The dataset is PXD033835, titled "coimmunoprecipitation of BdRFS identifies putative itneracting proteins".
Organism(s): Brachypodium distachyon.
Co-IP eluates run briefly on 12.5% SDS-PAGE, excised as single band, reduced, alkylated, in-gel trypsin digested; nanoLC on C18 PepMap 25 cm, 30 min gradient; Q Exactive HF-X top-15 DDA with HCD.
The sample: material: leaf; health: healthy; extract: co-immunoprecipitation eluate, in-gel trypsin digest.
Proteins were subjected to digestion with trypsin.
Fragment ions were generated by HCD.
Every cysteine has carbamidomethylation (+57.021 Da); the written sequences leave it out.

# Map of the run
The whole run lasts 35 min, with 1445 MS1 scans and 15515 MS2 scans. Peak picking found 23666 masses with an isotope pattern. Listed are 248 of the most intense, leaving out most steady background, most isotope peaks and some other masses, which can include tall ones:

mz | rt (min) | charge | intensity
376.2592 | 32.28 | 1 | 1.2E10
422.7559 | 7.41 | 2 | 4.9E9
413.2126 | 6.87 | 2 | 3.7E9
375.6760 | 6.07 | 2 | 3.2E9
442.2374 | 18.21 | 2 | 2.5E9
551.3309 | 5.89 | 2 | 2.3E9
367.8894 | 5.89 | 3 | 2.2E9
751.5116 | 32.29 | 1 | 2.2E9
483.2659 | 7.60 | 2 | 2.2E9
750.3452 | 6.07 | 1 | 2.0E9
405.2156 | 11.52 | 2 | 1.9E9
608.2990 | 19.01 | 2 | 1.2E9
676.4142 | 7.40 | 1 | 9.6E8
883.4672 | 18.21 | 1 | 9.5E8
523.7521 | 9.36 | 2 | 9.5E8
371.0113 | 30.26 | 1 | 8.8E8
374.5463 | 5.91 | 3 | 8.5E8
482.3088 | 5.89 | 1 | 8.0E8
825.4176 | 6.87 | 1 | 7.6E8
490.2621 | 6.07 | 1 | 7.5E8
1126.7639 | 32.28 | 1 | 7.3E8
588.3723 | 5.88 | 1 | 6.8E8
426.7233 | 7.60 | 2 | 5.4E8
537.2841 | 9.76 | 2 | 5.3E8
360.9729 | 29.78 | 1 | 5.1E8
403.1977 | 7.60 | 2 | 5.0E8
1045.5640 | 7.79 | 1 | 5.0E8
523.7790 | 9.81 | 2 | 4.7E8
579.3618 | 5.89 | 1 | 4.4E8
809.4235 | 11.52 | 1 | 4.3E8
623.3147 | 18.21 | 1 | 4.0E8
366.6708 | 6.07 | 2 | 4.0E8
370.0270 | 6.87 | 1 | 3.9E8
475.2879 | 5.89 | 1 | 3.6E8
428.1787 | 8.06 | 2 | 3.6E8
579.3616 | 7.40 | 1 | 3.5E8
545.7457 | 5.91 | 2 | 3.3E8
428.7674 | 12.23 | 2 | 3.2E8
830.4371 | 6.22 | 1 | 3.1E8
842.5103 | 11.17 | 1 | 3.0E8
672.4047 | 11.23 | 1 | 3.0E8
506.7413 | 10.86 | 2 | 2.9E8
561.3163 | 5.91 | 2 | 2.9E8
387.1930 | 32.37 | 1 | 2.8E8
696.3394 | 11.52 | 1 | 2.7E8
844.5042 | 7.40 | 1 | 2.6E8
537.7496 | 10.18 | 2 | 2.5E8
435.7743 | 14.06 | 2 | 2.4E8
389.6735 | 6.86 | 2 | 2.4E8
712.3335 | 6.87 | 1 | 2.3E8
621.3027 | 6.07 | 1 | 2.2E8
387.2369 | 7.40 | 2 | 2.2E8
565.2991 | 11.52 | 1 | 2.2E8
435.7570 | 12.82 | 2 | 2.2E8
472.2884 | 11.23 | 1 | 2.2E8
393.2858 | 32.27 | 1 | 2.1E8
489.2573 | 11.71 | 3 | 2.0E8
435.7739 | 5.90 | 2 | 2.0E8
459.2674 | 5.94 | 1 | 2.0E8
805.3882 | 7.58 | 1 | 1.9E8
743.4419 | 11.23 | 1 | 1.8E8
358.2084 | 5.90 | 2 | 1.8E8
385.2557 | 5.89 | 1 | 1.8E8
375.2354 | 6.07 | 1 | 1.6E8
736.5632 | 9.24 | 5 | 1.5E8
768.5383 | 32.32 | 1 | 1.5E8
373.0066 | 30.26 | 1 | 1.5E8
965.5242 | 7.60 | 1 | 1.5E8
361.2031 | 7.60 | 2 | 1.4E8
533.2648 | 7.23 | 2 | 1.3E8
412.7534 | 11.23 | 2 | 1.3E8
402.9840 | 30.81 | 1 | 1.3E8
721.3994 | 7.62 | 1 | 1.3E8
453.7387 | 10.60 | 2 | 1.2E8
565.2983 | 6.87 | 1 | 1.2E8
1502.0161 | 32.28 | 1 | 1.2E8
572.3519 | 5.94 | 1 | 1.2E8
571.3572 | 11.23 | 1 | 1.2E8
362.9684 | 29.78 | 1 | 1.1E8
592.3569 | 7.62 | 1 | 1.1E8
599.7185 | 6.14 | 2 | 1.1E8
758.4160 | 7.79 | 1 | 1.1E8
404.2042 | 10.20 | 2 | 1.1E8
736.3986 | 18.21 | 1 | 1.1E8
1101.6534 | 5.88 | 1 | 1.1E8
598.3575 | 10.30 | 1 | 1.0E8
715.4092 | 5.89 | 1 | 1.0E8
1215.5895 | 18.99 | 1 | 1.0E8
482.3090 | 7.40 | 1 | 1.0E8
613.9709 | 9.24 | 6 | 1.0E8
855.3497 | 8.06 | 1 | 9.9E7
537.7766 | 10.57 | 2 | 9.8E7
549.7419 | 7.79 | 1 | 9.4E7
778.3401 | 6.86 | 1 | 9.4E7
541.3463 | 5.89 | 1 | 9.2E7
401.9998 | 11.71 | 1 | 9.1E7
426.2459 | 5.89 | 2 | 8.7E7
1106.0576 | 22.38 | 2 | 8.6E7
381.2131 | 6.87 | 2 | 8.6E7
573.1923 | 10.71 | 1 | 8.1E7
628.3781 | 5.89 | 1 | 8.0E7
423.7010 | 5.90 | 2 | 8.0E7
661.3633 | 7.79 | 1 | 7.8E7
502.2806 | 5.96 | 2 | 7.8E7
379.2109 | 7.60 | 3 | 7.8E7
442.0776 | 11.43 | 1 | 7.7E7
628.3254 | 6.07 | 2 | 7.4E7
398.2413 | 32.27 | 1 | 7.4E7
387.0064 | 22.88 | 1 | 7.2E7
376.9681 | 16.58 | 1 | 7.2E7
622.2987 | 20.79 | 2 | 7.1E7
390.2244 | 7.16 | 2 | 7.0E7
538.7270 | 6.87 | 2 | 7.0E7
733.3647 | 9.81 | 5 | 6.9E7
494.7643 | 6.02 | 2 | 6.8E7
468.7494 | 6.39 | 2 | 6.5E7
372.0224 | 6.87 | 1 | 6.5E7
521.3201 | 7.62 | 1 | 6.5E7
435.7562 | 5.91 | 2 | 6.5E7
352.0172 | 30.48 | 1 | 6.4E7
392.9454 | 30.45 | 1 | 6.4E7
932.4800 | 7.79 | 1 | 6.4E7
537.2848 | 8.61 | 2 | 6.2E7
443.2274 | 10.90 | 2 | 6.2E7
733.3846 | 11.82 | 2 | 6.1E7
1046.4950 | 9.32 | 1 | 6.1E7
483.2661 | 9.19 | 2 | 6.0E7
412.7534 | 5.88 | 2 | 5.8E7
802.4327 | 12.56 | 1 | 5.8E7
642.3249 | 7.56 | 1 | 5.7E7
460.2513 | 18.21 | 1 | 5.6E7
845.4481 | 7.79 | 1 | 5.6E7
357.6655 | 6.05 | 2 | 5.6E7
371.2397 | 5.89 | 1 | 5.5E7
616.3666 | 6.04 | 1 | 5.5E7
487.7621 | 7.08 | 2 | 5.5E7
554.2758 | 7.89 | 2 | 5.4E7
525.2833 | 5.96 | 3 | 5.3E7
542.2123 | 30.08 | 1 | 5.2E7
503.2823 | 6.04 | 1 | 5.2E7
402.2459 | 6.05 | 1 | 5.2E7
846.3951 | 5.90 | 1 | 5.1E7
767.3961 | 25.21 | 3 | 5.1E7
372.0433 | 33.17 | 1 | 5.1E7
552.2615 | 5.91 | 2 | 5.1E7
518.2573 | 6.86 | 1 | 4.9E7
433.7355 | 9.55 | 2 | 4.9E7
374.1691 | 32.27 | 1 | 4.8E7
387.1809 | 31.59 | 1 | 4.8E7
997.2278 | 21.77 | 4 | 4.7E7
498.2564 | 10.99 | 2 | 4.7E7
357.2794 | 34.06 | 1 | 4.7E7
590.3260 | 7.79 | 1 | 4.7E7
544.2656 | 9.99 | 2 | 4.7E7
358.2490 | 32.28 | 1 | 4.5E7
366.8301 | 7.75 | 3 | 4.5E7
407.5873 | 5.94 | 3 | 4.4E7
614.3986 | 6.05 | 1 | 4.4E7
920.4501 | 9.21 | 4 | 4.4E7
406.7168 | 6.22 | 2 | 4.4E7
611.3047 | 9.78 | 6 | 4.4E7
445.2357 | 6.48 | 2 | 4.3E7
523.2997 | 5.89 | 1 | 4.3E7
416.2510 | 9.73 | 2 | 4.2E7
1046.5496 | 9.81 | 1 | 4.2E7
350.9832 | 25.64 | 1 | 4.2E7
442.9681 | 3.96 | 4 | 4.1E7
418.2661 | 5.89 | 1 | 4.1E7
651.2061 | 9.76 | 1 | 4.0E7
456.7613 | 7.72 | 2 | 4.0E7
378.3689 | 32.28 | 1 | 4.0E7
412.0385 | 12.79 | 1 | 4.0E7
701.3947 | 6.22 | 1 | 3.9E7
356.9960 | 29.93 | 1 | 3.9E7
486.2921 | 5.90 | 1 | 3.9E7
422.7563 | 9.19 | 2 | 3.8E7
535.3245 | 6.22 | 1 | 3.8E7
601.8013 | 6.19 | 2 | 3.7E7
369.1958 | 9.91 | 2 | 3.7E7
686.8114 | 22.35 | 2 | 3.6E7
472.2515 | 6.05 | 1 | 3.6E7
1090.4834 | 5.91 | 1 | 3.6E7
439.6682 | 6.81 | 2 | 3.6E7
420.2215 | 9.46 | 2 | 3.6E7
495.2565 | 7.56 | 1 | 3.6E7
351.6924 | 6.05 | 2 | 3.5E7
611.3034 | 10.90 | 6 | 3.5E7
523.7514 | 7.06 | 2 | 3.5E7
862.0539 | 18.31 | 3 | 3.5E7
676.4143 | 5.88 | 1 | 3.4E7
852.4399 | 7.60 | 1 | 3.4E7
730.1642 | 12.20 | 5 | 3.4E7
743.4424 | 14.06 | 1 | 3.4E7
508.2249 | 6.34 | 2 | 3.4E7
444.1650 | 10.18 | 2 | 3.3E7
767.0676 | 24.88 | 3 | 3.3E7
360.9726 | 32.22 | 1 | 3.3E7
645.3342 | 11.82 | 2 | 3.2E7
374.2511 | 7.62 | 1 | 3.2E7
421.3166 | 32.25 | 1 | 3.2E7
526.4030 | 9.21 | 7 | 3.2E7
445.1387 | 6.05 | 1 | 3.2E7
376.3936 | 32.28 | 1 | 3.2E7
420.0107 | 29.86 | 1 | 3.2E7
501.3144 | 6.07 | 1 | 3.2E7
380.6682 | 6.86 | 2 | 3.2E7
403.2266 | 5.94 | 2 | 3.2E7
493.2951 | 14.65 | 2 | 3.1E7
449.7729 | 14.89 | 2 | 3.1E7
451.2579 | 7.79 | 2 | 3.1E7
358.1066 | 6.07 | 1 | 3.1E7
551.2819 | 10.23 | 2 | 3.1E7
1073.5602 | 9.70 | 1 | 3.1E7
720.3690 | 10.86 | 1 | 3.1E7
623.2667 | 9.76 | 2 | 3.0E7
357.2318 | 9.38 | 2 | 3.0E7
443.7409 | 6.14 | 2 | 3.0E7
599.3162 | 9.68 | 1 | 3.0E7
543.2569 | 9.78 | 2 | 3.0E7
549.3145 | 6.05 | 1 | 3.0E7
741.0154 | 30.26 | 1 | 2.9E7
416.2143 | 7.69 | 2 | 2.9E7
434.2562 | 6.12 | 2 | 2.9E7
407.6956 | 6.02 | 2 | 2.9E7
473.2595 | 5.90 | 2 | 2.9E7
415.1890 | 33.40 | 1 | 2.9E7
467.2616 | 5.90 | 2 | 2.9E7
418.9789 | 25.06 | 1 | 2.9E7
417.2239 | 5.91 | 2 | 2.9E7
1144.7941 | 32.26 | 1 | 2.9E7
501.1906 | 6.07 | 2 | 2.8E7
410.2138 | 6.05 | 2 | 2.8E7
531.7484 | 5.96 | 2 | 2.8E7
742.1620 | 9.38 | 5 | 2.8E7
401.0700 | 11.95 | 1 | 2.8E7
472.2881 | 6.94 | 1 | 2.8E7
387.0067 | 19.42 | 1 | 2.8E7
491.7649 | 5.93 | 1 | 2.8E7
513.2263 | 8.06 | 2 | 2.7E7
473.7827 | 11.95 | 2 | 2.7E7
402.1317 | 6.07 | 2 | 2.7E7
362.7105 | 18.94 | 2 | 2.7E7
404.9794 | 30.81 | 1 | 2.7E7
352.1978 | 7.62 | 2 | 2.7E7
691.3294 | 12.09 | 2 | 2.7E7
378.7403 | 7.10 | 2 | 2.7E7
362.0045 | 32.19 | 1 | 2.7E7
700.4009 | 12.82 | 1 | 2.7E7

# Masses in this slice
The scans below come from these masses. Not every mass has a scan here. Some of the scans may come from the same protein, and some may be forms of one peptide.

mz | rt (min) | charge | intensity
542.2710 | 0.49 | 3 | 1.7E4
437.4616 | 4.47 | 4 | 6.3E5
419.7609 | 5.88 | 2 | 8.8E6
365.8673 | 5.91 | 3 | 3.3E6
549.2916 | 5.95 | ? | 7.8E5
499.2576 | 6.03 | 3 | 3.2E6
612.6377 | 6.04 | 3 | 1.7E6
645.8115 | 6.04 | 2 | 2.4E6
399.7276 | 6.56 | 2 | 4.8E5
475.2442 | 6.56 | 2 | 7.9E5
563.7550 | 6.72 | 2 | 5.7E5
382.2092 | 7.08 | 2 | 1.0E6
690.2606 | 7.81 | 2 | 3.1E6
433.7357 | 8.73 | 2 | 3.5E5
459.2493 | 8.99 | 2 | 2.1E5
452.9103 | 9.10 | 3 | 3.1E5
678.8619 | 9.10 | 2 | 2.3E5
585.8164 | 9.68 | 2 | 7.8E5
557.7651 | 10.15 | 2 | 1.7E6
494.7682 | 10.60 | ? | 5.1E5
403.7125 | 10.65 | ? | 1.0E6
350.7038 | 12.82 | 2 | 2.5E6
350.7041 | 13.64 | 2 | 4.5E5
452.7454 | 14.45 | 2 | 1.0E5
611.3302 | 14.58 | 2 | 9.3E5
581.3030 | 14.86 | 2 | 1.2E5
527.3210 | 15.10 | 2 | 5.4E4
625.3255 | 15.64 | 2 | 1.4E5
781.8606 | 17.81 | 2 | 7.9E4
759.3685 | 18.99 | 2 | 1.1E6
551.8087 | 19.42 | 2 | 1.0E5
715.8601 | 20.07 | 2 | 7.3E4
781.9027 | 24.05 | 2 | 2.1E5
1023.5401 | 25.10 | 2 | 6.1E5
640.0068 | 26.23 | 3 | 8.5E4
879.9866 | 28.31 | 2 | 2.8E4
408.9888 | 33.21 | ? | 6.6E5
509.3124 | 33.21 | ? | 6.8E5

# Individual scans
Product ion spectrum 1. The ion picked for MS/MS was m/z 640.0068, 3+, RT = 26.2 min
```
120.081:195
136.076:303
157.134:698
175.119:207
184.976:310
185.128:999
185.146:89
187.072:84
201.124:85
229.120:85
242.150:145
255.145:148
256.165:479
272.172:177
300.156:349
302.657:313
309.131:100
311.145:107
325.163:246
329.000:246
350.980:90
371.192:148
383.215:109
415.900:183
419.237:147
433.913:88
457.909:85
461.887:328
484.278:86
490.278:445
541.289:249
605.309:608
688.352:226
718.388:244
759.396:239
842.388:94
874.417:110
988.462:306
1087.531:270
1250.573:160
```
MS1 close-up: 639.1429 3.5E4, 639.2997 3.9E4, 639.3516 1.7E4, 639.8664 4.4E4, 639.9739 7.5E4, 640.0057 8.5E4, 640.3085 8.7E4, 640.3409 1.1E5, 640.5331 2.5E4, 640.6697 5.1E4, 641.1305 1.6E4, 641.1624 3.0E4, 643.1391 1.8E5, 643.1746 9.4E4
Fragment annotation: y1 +R 175.12, y3 +AH 383.22, y5 +GT 541.29, y6 +F 688.35, y7 +A 759.40, y8 +D 874.42, y9 +N 988.46, y10 +V 1087.53, b2 +LA 185.13, b3 +A 256.17, y7-H2O²⁺ 371.19, a2 157.13, internal-AD 187.07, internal-DL-CO 201.12, internal-DL 229.12, internal-LAD 300.16, imm. F 120.08, imm. Y 136.08
Candidate: LAALADLYVNDAFGTAHR (90%)
Protein: Phosphoglycerate kinase (LOC100831948, I1HI25)

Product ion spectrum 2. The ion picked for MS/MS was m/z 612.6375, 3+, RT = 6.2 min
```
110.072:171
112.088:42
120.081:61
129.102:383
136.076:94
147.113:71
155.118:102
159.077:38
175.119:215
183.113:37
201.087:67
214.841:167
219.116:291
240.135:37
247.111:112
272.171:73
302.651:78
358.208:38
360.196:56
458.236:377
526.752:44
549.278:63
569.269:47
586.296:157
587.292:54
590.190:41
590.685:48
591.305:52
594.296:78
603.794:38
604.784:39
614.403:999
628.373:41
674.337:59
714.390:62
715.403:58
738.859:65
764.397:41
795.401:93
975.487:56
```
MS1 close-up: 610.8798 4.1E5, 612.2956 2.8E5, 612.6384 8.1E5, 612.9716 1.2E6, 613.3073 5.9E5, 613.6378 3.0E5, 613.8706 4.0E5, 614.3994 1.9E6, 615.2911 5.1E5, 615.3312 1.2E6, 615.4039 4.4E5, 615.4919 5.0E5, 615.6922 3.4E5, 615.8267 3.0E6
Fragment annotation: y1 +R 175.12, y4 +PGE 458.24, y5 +Q 586.30, y6 +K 714.39, y11²⁺ 674.34, y12²⁺ +E 738.86, y13²⁺ +I 795.40, b2 +M(ox)V 247.11, b3 +I 360.20, y5-NH3 569.27, b2-CH4SO 183.11, a2 219.12, p-CH4SO³⁺ 591.31, imm. R-NH3 112.09, imm. F 120.08
Candidate: M(ox)VIEKEN(deam)NFKQPGER (75%); alternatively M(ox)VIEKENN(deam)FKQPGER (15%)
Protein: Catalase (LOC100826491, I1HA44)

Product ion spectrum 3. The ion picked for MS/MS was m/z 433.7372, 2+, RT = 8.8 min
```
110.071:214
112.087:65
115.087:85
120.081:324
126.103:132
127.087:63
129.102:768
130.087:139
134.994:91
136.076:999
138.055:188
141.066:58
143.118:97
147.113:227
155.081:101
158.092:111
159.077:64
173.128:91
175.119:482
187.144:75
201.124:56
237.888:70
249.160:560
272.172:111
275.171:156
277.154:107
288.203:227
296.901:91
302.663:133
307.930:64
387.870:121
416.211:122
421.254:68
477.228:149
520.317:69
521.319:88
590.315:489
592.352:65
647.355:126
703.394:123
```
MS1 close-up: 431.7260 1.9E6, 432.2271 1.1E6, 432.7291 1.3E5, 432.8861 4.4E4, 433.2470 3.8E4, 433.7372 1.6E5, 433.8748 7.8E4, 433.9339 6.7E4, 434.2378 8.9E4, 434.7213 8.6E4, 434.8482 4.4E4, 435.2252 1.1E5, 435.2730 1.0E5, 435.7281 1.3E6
Fragment annotation: y1 +K 147.11, y3 +GA 275.17, y5 +SN(deam) 477.23, y6 +L 590.32, y7 +L 703.39, b2 +YL 277.15, y1-H2O 129.10, y1-NH3 130.09, y2-NH3 201.12, a2 249.16, imm. Y 136.08
Candidate: YLLSN(deam)GAK (98%)
Protein: Phosphoglycerate kinase (LOC100831948, I1HI25)

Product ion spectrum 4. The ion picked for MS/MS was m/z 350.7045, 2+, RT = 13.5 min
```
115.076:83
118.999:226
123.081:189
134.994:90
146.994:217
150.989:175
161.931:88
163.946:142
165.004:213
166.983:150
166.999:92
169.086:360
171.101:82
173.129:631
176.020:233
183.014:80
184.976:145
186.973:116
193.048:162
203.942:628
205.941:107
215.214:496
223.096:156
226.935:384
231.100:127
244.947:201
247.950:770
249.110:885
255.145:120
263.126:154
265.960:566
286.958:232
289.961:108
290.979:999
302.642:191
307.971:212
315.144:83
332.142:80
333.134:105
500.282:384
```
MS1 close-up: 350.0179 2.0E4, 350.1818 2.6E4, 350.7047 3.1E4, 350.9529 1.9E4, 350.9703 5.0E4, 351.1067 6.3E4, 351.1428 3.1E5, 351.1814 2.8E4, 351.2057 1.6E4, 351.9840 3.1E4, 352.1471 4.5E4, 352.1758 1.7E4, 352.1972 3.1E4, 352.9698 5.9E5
Fragment annotation: y5 500.28, a2 173.13
Candidate: SLPANAK (35%)
Protein: Transcription factor CBF/NF-Y/archaeal histone domain-containing protein (LOC100834809, I1I155), if the peptide is right

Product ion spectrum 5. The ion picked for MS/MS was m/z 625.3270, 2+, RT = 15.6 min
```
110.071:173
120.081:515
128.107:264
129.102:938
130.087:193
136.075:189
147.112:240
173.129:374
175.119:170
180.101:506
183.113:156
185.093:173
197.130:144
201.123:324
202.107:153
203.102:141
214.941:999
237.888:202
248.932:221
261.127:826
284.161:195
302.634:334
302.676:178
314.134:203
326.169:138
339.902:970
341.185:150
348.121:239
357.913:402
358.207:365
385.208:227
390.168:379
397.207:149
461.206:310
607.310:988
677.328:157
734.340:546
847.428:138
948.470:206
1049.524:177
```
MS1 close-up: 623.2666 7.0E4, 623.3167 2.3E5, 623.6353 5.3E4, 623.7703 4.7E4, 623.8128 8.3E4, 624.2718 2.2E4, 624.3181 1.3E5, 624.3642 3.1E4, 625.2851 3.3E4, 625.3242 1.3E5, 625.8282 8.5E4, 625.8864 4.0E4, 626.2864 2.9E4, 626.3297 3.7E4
Fragment annotation: y1 +K 147.11, y3 +PN 358.21, y6 +FGS(fo) 677.33, y7 +G 734.34, y8 +I 847.43, y9 +T 948.47, y10 +T 1049.52, b2 +VT 201.12, y1-H2O 129.10, y1-NH3 130.09, y3-NH3 341.19, b2-H2O 183.11, b3-H2O 284.16, b4-H2O 385.21, a2 173.13, imm. F 120.08
Candidate: VTTTIGFGS(fo)PNK (85%)
Protein: transketolase (LOC100837200, I1H1V5)

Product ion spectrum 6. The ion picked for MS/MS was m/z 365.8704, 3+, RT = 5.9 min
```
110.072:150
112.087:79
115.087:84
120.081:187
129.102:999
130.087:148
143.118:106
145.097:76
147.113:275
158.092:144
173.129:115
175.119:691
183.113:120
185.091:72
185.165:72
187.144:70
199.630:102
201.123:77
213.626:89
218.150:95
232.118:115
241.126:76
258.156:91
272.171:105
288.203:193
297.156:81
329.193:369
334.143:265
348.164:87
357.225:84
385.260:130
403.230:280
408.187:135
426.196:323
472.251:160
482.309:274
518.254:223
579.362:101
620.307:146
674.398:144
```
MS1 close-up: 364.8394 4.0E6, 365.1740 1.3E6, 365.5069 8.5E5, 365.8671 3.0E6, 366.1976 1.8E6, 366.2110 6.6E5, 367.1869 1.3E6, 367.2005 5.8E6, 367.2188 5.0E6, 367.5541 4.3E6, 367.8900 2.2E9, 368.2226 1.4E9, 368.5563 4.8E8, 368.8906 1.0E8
Fragment annotation: none made
Candidate: unknown

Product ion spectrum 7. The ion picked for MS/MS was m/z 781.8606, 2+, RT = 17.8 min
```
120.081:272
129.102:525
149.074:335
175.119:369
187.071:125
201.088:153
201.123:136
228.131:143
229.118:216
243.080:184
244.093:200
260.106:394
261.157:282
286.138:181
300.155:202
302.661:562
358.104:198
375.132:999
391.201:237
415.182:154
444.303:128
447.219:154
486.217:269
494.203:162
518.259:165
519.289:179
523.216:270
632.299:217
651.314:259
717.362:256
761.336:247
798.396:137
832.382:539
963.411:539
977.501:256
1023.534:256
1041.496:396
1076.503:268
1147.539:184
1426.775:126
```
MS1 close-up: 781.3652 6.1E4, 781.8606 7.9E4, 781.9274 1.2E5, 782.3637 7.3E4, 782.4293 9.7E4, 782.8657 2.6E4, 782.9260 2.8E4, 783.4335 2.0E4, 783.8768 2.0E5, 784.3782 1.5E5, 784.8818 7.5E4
Fragment annotation: y3 +GGK 261.16, y5 +GE 447.22, y6 +A 518.26, y7 +N 632.30, y8 +E 761.34, y9 +A 832.38, y10 +M 963.41, y11 +L 1076.50, y12 +A 1147.54, b2 +AD 187.07, b3 +V 286.14, b4 +E 415.18, b5 +A 486.22, y1-H2O 129.10, internal-GEG 244.09, internal-VEA 300.16
Candidate: ADVEALMAENAGEGGK picked at isotope +1 (99%)
Protein: Thioredoxin domain-containing protein (LOC100830706, I1GUK1)

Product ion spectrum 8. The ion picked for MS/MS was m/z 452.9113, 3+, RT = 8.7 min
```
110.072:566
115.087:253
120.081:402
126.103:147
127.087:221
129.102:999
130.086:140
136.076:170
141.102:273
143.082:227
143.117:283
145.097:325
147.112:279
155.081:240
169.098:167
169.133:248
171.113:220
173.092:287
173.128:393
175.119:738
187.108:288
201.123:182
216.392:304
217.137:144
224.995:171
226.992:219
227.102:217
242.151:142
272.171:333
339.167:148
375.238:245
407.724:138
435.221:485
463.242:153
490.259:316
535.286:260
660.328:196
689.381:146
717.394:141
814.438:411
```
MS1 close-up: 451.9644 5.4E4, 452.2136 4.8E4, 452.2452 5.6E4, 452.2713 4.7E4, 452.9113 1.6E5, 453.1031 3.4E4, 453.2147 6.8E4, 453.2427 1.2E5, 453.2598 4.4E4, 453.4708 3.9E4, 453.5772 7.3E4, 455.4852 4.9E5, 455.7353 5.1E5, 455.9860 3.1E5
Fragment annotation: y1 +R 175.12, y6 717.39, y7 +P 814.44, y7²⁺ 407.72, b2 +AT 173.09, y8-H2O²⁺ 463.24, b2-H2O 155.08, a2 145.10, internal-AGI 242.15
Candidate: ATAGIEPEDVAKR (90%)
Protein: Glycine cleavage system P protein (LOC100845191, I1HQW3)

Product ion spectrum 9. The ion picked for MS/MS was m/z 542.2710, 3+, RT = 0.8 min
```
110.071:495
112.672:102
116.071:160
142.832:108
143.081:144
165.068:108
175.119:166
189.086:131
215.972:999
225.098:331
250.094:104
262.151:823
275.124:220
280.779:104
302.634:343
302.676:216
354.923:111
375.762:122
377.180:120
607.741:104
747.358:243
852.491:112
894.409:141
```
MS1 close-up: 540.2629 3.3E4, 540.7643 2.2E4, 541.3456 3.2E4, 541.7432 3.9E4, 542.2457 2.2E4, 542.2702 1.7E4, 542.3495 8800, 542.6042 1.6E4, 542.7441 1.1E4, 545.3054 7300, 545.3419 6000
Fragment annotation: none made
Candidate: none found

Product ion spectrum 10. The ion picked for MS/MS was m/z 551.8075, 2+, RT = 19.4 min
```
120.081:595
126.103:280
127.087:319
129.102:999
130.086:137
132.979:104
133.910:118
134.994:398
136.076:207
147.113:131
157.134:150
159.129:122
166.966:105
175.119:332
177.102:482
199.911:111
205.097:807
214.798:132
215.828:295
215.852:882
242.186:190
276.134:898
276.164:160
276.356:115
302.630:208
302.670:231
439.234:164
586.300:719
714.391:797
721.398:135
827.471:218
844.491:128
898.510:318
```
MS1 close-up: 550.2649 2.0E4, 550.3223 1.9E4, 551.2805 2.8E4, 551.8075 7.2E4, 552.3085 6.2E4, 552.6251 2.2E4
Fragment annotation: y1 +R 175.12, y2 +T 276.16, y3 +Y 439.23, y4 +F 586.30, y5 +K 714.39, y6 +I 827.47, y7 +A 898.51, b2 +GF 205.10, b3 +A 276.13, a2 177.10, internal-IK 242.19, imm. F 120.08, imm. Y 136.08
Candidate: GFAIKFYTR (99%)
Protein: Catalase (LOC100826491, I1HA44)

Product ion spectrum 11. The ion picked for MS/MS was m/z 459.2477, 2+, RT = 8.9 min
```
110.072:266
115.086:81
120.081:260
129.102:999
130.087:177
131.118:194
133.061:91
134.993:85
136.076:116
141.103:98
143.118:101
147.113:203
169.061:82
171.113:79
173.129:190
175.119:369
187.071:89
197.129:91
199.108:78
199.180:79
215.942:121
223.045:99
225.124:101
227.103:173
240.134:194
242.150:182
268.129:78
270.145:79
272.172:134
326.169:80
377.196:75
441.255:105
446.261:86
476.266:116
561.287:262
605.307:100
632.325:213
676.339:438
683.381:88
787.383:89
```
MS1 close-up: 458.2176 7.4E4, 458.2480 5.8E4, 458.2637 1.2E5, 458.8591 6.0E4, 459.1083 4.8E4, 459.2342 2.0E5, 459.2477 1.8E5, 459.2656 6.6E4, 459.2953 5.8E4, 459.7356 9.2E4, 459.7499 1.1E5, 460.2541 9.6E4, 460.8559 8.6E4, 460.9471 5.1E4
Fragment annotation: y1 +R 175.12, y3 +AM 377.20, y4 +V 476.27, y5 +E 605.31, y6 +A 676.34, b2 +LQ 242.15, y7-NH3 787.38, b2-NH3 225.12
Candidate: LQAEVAMR (99%)
Protein: Phosphoribulokinase/uridine kinase domain-containing protein (LOC100840924, I1HQF4)

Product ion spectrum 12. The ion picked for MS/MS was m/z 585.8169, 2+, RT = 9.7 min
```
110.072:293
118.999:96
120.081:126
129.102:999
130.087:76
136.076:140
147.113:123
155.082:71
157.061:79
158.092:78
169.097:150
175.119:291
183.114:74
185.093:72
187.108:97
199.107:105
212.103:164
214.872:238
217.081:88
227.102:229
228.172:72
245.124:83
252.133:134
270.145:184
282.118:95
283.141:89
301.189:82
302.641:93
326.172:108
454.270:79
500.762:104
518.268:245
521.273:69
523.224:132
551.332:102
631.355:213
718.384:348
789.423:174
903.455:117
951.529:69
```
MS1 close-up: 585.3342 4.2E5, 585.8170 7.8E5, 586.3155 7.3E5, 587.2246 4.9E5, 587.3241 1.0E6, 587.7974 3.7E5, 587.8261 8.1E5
Fragment annotation: y1 +R 175.12, y5 518.27, y6 +I 631.36, y7 +S 718.38, y8 +A 789.42, y10²⁺ +PN 500.76, y1-NH3 158.09, internal-PNA 283.14
Candidate: IGPNASISANAR (99%)
Protein: Uncharacterized protein (LOC100844922, I1H8B7)

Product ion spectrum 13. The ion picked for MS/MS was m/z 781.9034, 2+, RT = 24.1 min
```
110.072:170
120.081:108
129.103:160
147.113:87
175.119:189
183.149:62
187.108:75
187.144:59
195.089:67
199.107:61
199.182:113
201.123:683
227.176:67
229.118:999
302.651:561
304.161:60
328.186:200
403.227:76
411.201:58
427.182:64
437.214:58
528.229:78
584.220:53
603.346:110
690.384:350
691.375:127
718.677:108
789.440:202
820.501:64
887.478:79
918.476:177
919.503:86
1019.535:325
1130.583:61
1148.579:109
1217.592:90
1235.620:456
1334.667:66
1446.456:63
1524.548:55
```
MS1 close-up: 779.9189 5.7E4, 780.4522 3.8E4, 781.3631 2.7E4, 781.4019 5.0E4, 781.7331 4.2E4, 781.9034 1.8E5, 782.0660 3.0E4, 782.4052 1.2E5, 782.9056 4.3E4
Fragment annotation: y1 +R 175.12, y2 +E 304.16, y3 +V 403.23, y5 +SL 603.35, y6 +S 690.38, y7 +V 789.44, y8 +E 918.48, y9 +T 1019.54, y10 +E 1148.58, y11 +S 1235.62, y12 +V 1334.67, b2 +DL 229.12, b3 +V 328.19, y10-H2O 1130.58, y11-H2O 1217.59, a2 201.12, internal-VS 187.11
Candidate: DLVSETEVSSLVER (99%)
Protein: CobW C-terminal domain-containing protein (LOC100836558, I1IDJ6)

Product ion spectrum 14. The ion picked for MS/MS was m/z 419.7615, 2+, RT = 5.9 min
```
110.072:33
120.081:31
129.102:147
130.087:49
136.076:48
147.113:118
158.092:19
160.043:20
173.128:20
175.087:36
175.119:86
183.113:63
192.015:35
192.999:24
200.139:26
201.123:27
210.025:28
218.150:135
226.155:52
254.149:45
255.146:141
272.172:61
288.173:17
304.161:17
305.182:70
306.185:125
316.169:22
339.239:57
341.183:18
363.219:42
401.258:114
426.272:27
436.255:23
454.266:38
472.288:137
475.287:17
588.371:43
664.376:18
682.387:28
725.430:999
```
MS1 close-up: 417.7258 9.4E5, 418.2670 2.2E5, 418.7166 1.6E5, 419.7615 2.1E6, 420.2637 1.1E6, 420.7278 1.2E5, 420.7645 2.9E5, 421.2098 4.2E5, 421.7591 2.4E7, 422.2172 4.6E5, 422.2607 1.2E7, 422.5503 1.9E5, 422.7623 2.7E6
Fragment annotation: y1 +K 147.11, y2 +A 218.15, y4 +KE 475.29, y5 +L 588.37, y1-H2O 129.10, y1-NH3 130.09, y2-H2O 200.14, y2-NH3 201.12, imm. H 110.07
Candidate: HLLKEAK (75%)

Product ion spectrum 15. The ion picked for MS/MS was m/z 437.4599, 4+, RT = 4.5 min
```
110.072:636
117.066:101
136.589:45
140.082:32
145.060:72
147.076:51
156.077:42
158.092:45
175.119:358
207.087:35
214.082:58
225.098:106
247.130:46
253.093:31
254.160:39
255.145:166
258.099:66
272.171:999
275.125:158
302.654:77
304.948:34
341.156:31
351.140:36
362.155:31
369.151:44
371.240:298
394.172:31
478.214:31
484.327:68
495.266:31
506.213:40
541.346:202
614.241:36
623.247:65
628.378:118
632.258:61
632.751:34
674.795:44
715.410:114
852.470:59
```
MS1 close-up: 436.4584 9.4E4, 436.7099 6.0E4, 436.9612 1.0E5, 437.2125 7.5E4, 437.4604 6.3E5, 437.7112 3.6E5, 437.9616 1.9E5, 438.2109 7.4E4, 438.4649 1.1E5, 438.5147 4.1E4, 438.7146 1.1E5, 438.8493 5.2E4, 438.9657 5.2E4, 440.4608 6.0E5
Fragment annotation: none made
Candidate: unidentified

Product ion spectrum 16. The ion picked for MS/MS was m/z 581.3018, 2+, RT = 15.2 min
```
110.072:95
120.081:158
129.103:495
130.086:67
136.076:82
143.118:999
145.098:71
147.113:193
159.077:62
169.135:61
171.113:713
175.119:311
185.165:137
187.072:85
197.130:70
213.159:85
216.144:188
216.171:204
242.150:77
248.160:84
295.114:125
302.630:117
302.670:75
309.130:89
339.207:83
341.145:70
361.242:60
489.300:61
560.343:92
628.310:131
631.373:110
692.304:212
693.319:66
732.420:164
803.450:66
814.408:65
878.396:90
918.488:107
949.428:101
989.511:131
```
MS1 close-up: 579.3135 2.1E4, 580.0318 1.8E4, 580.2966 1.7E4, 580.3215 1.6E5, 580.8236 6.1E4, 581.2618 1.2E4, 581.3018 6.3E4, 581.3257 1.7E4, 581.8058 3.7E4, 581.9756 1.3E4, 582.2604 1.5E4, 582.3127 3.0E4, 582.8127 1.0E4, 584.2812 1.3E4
Fragment annotation: y1 +R 175.12, y6 692.30, y8 +SV 878.40, b2 +GL 171.11, y8-CH4SO 814.41, a2 143.12
Candidate: GLLSVSGM(ox)PQ(deam)R (45%)
Protein: CobW C-terminal domain-containing protein (LOC100836558, I1IDJ6), if the peptide is right

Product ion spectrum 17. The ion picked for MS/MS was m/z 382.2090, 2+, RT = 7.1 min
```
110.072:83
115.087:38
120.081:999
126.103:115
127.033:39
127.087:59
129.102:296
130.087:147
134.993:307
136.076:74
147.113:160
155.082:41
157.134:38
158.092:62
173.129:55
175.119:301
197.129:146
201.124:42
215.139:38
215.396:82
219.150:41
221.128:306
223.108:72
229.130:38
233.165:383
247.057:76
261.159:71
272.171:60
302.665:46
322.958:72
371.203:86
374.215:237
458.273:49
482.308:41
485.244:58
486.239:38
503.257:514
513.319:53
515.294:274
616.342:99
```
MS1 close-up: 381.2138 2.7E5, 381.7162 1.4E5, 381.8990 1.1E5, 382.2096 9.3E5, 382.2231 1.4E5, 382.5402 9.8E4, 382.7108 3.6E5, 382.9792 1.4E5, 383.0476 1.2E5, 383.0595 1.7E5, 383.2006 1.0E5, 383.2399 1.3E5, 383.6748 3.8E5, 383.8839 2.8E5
Fragment annotation: y1 +R 175.12, y4 +PVS 458.27, y5 +G 515.29, y1-NH3 158.09, a2 221.13, imm. F 120.08
Candidate: TFGPVSR (55%)
Protein: Eukaryotic translation initiation factor 3 subunit G (LOC100845086, I1IDB7), if the peptide is right

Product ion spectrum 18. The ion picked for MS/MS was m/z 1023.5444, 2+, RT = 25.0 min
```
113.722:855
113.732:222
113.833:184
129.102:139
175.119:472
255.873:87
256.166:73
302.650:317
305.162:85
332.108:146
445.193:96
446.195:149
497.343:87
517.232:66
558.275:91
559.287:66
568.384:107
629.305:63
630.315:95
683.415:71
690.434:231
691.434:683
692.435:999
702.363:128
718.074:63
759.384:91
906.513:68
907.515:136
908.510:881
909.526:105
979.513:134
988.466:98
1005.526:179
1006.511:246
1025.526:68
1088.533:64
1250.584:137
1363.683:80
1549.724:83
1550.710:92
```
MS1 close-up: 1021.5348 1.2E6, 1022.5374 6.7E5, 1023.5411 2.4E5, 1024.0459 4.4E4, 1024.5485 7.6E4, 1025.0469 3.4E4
Relative to scan 1, the neutral mass is about 128.08 Da heavier. Recurring here: that scan's y1, y7 and y9.
Fragment annotation: y1 +R 175.12, y7 759.38, y9 +ND 988.47, y11 +YV 1250.58, y12 +L 1363.68, y14 +AD 1549.72, b5 497.34, b6 +A 568.38, b7 +D 683.42
Candidate: KLAALADLYVNDAFGTAHR (90%)
Protein: Phosphoglycerate kinase (LOC100831948, I1HI25)

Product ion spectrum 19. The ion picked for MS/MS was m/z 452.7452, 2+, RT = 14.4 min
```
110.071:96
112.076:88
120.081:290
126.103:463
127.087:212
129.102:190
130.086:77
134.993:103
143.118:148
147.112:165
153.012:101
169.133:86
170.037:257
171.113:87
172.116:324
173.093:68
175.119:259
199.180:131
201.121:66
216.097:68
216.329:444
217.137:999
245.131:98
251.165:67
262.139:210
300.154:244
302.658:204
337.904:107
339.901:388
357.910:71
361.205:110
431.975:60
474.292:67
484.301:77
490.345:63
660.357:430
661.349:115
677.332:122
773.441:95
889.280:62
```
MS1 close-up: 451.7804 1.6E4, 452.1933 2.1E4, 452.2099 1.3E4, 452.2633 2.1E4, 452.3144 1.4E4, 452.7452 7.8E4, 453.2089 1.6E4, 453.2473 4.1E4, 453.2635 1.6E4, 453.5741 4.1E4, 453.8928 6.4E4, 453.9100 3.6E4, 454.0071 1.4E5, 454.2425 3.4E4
Fragment annotation: y1 +K 147.11, y2 +D 262.14, y3 +V 361.21, y4 +L 474.29, y6 +GE 660.36, y7 +I 773.44, b2 +MI 245.13, y1-H2O 129.10, y1-NH3 130.09, a2 217.14, internal-IGE 300.15
Candidate: MIGELVDK (99%)
Protein: CobW C-terminal domain-containing protein (LOC100836558, I1IDJ6)

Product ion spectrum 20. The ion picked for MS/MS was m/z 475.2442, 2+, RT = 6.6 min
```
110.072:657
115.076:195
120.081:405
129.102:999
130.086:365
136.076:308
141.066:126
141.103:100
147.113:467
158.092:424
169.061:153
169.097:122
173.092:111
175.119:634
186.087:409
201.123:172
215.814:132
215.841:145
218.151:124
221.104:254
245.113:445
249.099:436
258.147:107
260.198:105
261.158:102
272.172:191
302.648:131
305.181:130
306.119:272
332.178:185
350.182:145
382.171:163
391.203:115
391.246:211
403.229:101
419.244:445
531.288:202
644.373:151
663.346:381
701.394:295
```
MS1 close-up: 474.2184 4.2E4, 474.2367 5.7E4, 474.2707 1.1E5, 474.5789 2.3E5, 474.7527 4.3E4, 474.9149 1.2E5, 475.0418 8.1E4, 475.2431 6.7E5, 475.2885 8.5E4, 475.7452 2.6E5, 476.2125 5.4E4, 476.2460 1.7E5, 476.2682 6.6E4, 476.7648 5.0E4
Fragment annotation: none made
Candidate: no reliable match

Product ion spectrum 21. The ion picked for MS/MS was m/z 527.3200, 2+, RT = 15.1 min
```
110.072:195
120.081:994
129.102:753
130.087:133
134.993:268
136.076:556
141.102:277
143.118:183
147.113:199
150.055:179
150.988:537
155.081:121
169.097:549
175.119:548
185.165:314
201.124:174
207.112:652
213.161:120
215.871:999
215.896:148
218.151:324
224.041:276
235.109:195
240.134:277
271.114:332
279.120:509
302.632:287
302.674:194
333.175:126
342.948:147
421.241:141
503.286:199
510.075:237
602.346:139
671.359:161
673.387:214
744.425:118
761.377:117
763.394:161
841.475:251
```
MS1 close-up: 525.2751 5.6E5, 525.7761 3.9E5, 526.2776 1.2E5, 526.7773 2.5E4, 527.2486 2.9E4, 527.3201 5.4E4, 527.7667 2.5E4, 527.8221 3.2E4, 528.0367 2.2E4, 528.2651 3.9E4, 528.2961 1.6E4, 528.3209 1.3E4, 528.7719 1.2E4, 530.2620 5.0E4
Fragment annotation: y1 +K 147.11, y2 +A 218.15, y3 +D 333.18, y5 +AV 503.29, y6 +V 602.35, y7 +A 673.39, y8 +A 744.43, y9 +P 841.48, y9²⁺ 421.24, b2 +LV 213.16, y1-H2O 129.10, y1-NH3 130.09, y2-NH3 201.12, a2 185.17
Candidate: LVPAAVAVDAK (99%)
Protein: GF14c1 protein (LOC100821125, I1I805)

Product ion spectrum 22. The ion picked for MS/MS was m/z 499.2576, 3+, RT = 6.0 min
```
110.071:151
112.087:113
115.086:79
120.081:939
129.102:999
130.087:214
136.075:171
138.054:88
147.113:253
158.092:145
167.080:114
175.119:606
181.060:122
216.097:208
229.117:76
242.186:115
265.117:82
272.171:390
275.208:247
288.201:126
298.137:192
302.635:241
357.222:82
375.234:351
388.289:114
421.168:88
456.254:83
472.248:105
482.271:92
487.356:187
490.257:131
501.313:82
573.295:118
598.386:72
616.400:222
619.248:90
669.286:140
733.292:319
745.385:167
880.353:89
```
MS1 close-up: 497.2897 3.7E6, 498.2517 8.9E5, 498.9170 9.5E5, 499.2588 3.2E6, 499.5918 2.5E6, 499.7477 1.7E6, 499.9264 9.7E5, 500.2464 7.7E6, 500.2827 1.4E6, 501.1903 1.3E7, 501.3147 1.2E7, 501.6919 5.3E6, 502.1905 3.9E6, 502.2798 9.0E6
Fragment annotation: y1 +K 147.11, y2 +K 275.21, y3 +I 388.29, y4 +V 487.36, y5 +E 616.40, b5 619.25, b7 +GG 733.29, b8 +F 880.35, y1-H2O 129.10, y1-NH3 130.09, y5-H2O 598.39, imm. R-NH3 112.09, imm. F 120.08
Candidate: AM(ox)REDGGFEVIKK (90%)
Protein: Glutamine synthetase (LOC100842712, I1J2T4)

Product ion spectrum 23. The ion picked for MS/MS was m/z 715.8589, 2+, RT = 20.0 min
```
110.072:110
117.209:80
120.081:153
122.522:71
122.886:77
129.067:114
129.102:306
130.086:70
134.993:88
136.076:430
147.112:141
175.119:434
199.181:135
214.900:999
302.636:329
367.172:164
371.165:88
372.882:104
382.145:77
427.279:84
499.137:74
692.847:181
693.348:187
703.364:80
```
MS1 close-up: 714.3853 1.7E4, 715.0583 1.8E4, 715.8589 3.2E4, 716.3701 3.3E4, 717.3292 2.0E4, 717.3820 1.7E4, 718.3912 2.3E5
Fragment annotation: none made
Candidate: unknown

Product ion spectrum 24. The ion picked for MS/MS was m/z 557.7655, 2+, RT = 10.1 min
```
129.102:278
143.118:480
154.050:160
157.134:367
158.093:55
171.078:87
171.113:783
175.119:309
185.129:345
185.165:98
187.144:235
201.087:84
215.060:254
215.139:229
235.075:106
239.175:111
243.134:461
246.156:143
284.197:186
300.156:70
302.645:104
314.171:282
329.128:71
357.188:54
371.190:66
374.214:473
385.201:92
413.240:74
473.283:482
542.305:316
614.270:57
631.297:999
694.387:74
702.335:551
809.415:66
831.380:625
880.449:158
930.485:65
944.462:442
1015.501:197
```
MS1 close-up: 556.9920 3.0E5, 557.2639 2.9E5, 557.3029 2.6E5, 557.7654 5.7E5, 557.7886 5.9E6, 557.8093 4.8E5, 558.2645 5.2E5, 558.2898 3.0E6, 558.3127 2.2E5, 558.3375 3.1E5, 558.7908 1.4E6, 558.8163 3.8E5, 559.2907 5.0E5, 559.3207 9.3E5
Fragment annotation: y1 +R 175.12, y2 +A 246.16, y6 694.39, y7 +D 809.42, y8 +A 880.45, b2 +SM(ox) 235.08, y1-NH3 158.09, b2-CH4SO 171.08
Candidate: SM(ox)ADTTVFAR (90%)
Protein: Thioredoxin domain-containing protein (LOC100830706, I1GUK1)

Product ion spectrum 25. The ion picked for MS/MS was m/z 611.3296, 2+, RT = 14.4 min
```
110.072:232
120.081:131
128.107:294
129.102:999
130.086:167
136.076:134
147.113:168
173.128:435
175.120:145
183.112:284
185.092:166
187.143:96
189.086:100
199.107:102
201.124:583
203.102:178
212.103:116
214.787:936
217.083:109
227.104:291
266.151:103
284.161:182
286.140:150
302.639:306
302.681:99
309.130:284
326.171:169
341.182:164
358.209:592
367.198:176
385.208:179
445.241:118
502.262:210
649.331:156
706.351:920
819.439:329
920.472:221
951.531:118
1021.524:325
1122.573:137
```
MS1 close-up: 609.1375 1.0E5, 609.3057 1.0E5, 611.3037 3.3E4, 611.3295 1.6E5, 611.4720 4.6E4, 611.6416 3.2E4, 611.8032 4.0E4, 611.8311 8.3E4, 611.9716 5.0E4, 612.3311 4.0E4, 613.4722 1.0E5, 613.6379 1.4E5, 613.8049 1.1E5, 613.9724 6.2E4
Compared with scan 5, the neutral mass is about 27.99 Da lighter. Shared peaks include scan 5's b2, y1 and y3. Shifted by that mass: scan 5's y6 to 649.33, y7 to 706.35, y8 to 819.44, y10 to 1021.52.
Fragment annotation: y1 +K 147.11, y3 +PN 358.21, y4 +S 445.24, y5 +G 502.26, y6 +F 649.33, y7 +G 706.35, y8 +I 819.44, y10 +TT 1021.52, y11 +T 1122.57, b2 +VT 201.12, y1-H2O 129.10, y1-NH3 130.09, y3-NH3 341.18, b2-H2O 183.11, b3-H2O 284.16, b4-H2O 385.21, a2 173.13, internal-SP 185.09, internal-TT 203.10, internal-PN 212.10, imm. F 120.08
Candidate: VTTTIGFGSPNK (99%)
Protein: transketolase (LOC100837200, I1H1V5)

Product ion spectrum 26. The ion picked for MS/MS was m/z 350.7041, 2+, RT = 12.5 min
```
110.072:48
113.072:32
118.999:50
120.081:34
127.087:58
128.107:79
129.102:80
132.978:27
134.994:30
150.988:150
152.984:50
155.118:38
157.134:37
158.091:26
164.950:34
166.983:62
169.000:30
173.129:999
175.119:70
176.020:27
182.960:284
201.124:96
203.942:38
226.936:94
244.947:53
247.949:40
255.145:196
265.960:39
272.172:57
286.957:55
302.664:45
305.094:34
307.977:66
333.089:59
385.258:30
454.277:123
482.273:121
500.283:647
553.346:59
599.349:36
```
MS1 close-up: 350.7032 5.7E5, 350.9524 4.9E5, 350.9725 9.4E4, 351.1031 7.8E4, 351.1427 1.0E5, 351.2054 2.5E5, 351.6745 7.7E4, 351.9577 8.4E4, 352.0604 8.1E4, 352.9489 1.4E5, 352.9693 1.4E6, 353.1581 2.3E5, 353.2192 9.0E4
Fragment annotation: none made
Candidate: no reliable match

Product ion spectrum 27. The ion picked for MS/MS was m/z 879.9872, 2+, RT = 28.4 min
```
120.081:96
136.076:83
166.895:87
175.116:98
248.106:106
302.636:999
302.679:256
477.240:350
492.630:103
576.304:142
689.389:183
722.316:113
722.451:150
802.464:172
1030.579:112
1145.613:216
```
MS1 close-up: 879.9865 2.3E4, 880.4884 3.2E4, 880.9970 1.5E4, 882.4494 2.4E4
Fragment annotation: y1 +R 175.12, y5 477.24, y6 +V 576.30, y7 +L 689.39, y8 +I 802.46, y10 +EV 1030.58, y11 +D 1145.61
Candidate: LSVSNLDEVILVGGSTR (90%)
Protein: Uncharacterized protein (LOC100842588, I1ITD0)

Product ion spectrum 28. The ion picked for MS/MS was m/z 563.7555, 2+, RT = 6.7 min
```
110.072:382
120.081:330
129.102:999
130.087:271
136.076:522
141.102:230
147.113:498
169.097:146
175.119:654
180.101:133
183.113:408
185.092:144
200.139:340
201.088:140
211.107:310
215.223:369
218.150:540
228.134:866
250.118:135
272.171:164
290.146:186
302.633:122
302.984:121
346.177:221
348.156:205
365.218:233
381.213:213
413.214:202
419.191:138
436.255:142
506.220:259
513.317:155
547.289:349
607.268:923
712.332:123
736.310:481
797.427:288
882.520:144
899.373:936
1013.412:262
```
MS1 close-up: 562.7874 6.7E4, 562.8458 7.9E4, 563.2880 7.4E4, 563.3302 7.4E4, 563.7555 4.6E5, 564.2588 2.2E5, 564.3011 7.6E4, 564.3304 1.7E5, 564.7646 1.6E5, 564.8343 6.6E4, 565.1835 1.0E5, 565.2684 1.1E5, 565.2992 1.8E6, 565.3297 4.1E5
Fragment annotation: none made
Candidate: unknown

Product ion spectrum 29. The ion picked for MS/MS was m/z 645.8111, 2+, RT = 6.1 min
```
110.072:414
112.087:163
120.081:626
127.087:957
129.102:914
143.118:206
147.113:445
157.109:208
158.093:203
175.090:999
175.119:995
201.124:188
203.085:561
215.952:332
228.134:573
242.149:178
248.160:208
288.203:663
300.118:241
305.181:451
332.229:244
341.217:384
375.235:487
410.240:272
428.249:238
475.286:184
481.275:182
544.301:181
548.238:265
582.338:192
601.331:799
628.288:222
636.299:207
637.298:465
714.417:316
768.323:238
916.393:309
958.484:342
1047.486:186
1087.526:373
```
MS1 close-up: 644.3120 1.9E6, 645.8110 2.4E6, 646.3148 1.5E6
Fragment annotation: y1 +K 147.11, y3 +GK 332.23, y6 +GPD 601.33, y7 +I 714.42, y9 +DE 958.48, y10 +E 1087.53, b2 +AM 203.09, y1-H2O 129.10, a2 175.09, p-H2O²⁺ 636.30
Candidate: AMEDEIGPDGKK picked at isotope +1 (99%)
Protein: Pre-mRNA-processing factor 19 (LOC100829617, I1I4J3)

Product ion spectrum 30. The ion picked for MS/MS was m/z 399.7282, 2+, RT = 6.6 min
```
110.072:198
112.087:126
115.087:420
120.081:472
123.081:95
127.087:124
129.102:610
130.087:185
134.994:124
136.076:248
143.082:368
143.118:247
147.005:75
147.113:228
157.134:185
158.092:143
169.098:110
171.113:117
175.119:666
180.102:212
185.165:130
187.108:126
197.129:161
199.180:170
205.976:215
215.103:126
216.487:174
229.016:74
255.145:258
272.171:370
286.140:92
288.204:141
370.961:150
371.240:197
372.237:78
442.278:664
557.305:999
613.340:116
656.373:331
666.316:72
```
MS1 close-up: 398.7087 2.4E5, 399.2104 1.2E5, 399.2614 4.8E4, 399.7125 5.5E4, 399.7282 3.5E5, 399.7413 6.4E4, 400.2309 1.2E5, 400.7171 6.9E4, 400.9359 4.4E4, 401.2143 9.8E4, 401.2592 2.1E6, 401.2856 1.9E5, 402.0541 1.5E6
Fragment annotation: y1 +R 175.12, y2 +P 272.17, y3 +V 371.24, y4 +A 442.28, y5 +D 557.31, y6 +V 656.37, b2 +AA 143.08, y1-NH3 158.09, y2-NH3 255.15, a2 115.09, internal-AV-CO 143.12, internal-AV 171.11, internal-VD-CO 187.11, internal-VP 197.13, internal-VD 215.10, internal-AVD 286.14, imm. R-NH3 112.09
Candidate: AAVDAVPR (99%)
Protein: ABC transporter domain-containing protein (LOC100821219, I1IE04)

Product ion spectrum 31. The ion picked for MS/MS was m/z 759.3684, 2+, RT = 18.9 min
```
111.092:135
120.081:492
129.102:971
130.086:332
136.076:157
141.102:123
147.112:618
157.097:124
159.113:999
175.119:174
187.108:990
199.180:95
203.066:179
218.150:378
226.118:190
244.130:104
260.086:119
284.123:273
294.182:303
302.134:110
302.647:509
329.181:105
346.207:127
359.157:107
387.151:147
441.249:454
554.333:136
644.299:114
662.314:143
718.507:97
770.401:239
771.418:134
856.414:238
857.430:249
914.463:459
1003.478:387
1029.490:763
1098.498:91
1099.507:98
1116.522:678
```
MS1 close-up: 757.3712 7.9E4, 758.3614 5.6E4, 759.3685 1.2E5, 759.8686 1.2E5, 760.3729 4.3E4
Fragment annotation: y1 +K 147.11, y2 +A 218.15, y3 +Q 346.21, y7 856.41, y8 +F 1003.48, b2 +VG 157.10, b4 +DD 387.15, b6 +KF 662.31, y1-NH3 130.09, y3-NH3 329.18, b6-H2O 644.30, a2 129.10, a3 244.13, a4 359.16, imm. F 120.08, imm. Y 136.08
Candidate: VGDDKFAEYFQAK (99%)
Protein: Fungal lipase-type domain-containing protein (LOC100843563, I1HLP5)

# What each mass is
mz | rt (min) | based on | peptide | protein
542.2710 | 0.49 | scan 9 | unknown | -
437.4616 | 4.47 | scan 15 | unknown | -
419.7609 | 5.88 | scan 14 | HLLKEAK (uncertain) | -
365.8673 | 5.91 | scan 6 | unknown | -
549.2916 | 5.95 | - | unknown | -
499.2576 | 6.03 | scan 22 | AM(ox)REDGGFEVIKK | Glutamine synthetase (I1J2T4)
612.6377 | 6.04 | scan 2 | M(ox)VIEKEN(deam)NFKQPGER (site uncertain) | Catalase (I1HA44)
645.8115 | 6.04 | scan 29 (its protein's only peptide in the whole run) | AMEDEIGPDGKK picked at isotope +1 | Pre-mRNA-processing factor 19 (I1I4J3) (rests on one peptide)
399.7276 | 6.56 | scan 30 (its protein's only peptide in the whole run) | AAVDAVPR | ABC transporter domain-containing protein (I1IE04) (rests on one peptide)
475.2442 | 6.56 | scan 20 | unknown | -
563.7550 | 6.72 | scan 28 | unknown | -
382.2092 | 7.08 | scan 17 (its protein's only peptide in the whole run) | TFGPVSR (uncertain) | Eukaryotic translation initiation factor 3 subunit G (I1IDB7), if the peptide is right (rests on one peptide)
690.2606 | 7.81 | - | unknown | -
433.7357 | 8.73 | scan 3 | YLLSN(deam)GAK | Phosphoglycerate kinase (I1HI25)
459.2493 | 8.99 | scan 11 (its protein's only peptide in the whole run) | LQAEVAMR | Phosphoribulokinase/uridine kinase domain-containing protein (I1HQF4) (rests on one peptide)
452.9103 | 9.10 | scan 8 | ATAGIEPEDVAKR | Glycine cleavage system P protein (I1HQW3)
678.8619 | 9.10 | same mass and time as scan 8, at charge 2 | ATAGIEPEDVAKR | Glycine cleavage system P protein (I1HQW3)
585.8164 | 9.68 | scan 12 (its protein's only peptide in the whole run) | IGPNASISANAR | Uncharacterized protein (I1H8B7) (rests on one peptide)
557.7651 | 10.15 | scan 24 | SM(ox)ADTTVFAR | Thioredoxin domain-containing protein (I1GUK1)
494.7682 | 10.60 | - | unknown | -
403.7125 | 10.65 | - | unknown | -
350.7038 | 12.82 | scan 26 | unknown | -
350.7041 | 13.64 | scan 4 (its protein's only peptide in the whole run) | SLPANAK (only a guess) | Transcription factor CBF/NF-Y/archaeal histone domain-containing protein (I1I155), if the peptide is right (rests on one peptide)
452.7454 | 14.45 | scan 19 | MIGELVDK | CobW C-terminal domain-containing protein (I1IDJ6)
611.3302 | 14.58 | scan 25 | VTTTIGFGSPNK | transketolase (I1H1V5)
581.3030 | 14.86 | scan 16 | GLLSVSGM(ox)PQ(deam)R (only a guess) | CobW C-terminal domain-containing protein (I1IDJ6), if the peptide is right
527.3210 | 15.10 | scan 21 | LVPAAVAVDAK | GF14c1 protein (I1I805)
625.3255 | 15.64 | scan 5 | VTTTIGFGS(fo)PNK | transketolase (I1H1V5)
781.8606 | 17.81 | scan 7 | ADVEALMAENAGEGGK picked at isotope +1 | Thioredoxin domain-containing protein (I1GUK1)
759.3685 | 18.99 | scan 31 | VGDDKFAEYFQAK | Fungal lipase-type domain-containing protein (I1HLP5)
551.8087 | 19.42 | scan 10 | GFAIKFYTR | Catalase (I1HA44)
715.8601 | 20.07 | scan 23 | unknown | -
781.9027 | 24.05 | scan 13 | DLVSETEVSSLVER | CobW C-terminal domain-containing protein (I1IDJ6)
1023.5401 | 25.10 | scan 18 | KLAALADLYVNDAFGTAHR | Phosphoglycerate kinase (I1HI25)
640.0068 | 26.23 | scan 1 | LAALADLYVNDAFGTAHR | Phosphoglycerate kinase (I1HI25)
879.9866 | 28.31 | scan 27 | LSVSNLDEVILVGGSTR | Uncharacterized protein (I1ITD0)
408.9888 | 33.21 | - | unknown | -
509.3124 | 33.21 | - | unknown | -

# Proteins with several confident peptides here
- Scans 1, 3 and 18: 3 peptides of Phosphoglycerate kinase (LOC100831948, I1HI25). These scans cover residues 124-131 and 210-228 of its 485 residues.
- Scans 2 and 10: 2 peptides of Catalase (LOC100826491, I1HA44). These scans cover residues 121-129 and 420-434 of its 492 residues.
- Scans 7 and 24: 2 peptides of Thioredoxin domain-containing protein (LOC100830706, I1GUK1). These scans cover residues 201-216 and 243-252 of its 310 residues.
- Scans 13 and 19: 2 peptides of CobW C-terminal domain-containing protein (LOC100836558, I1IDJ6). These scans cover residues 161-168 and 249-262 of its 440 residues. Scan 16 may belong here too.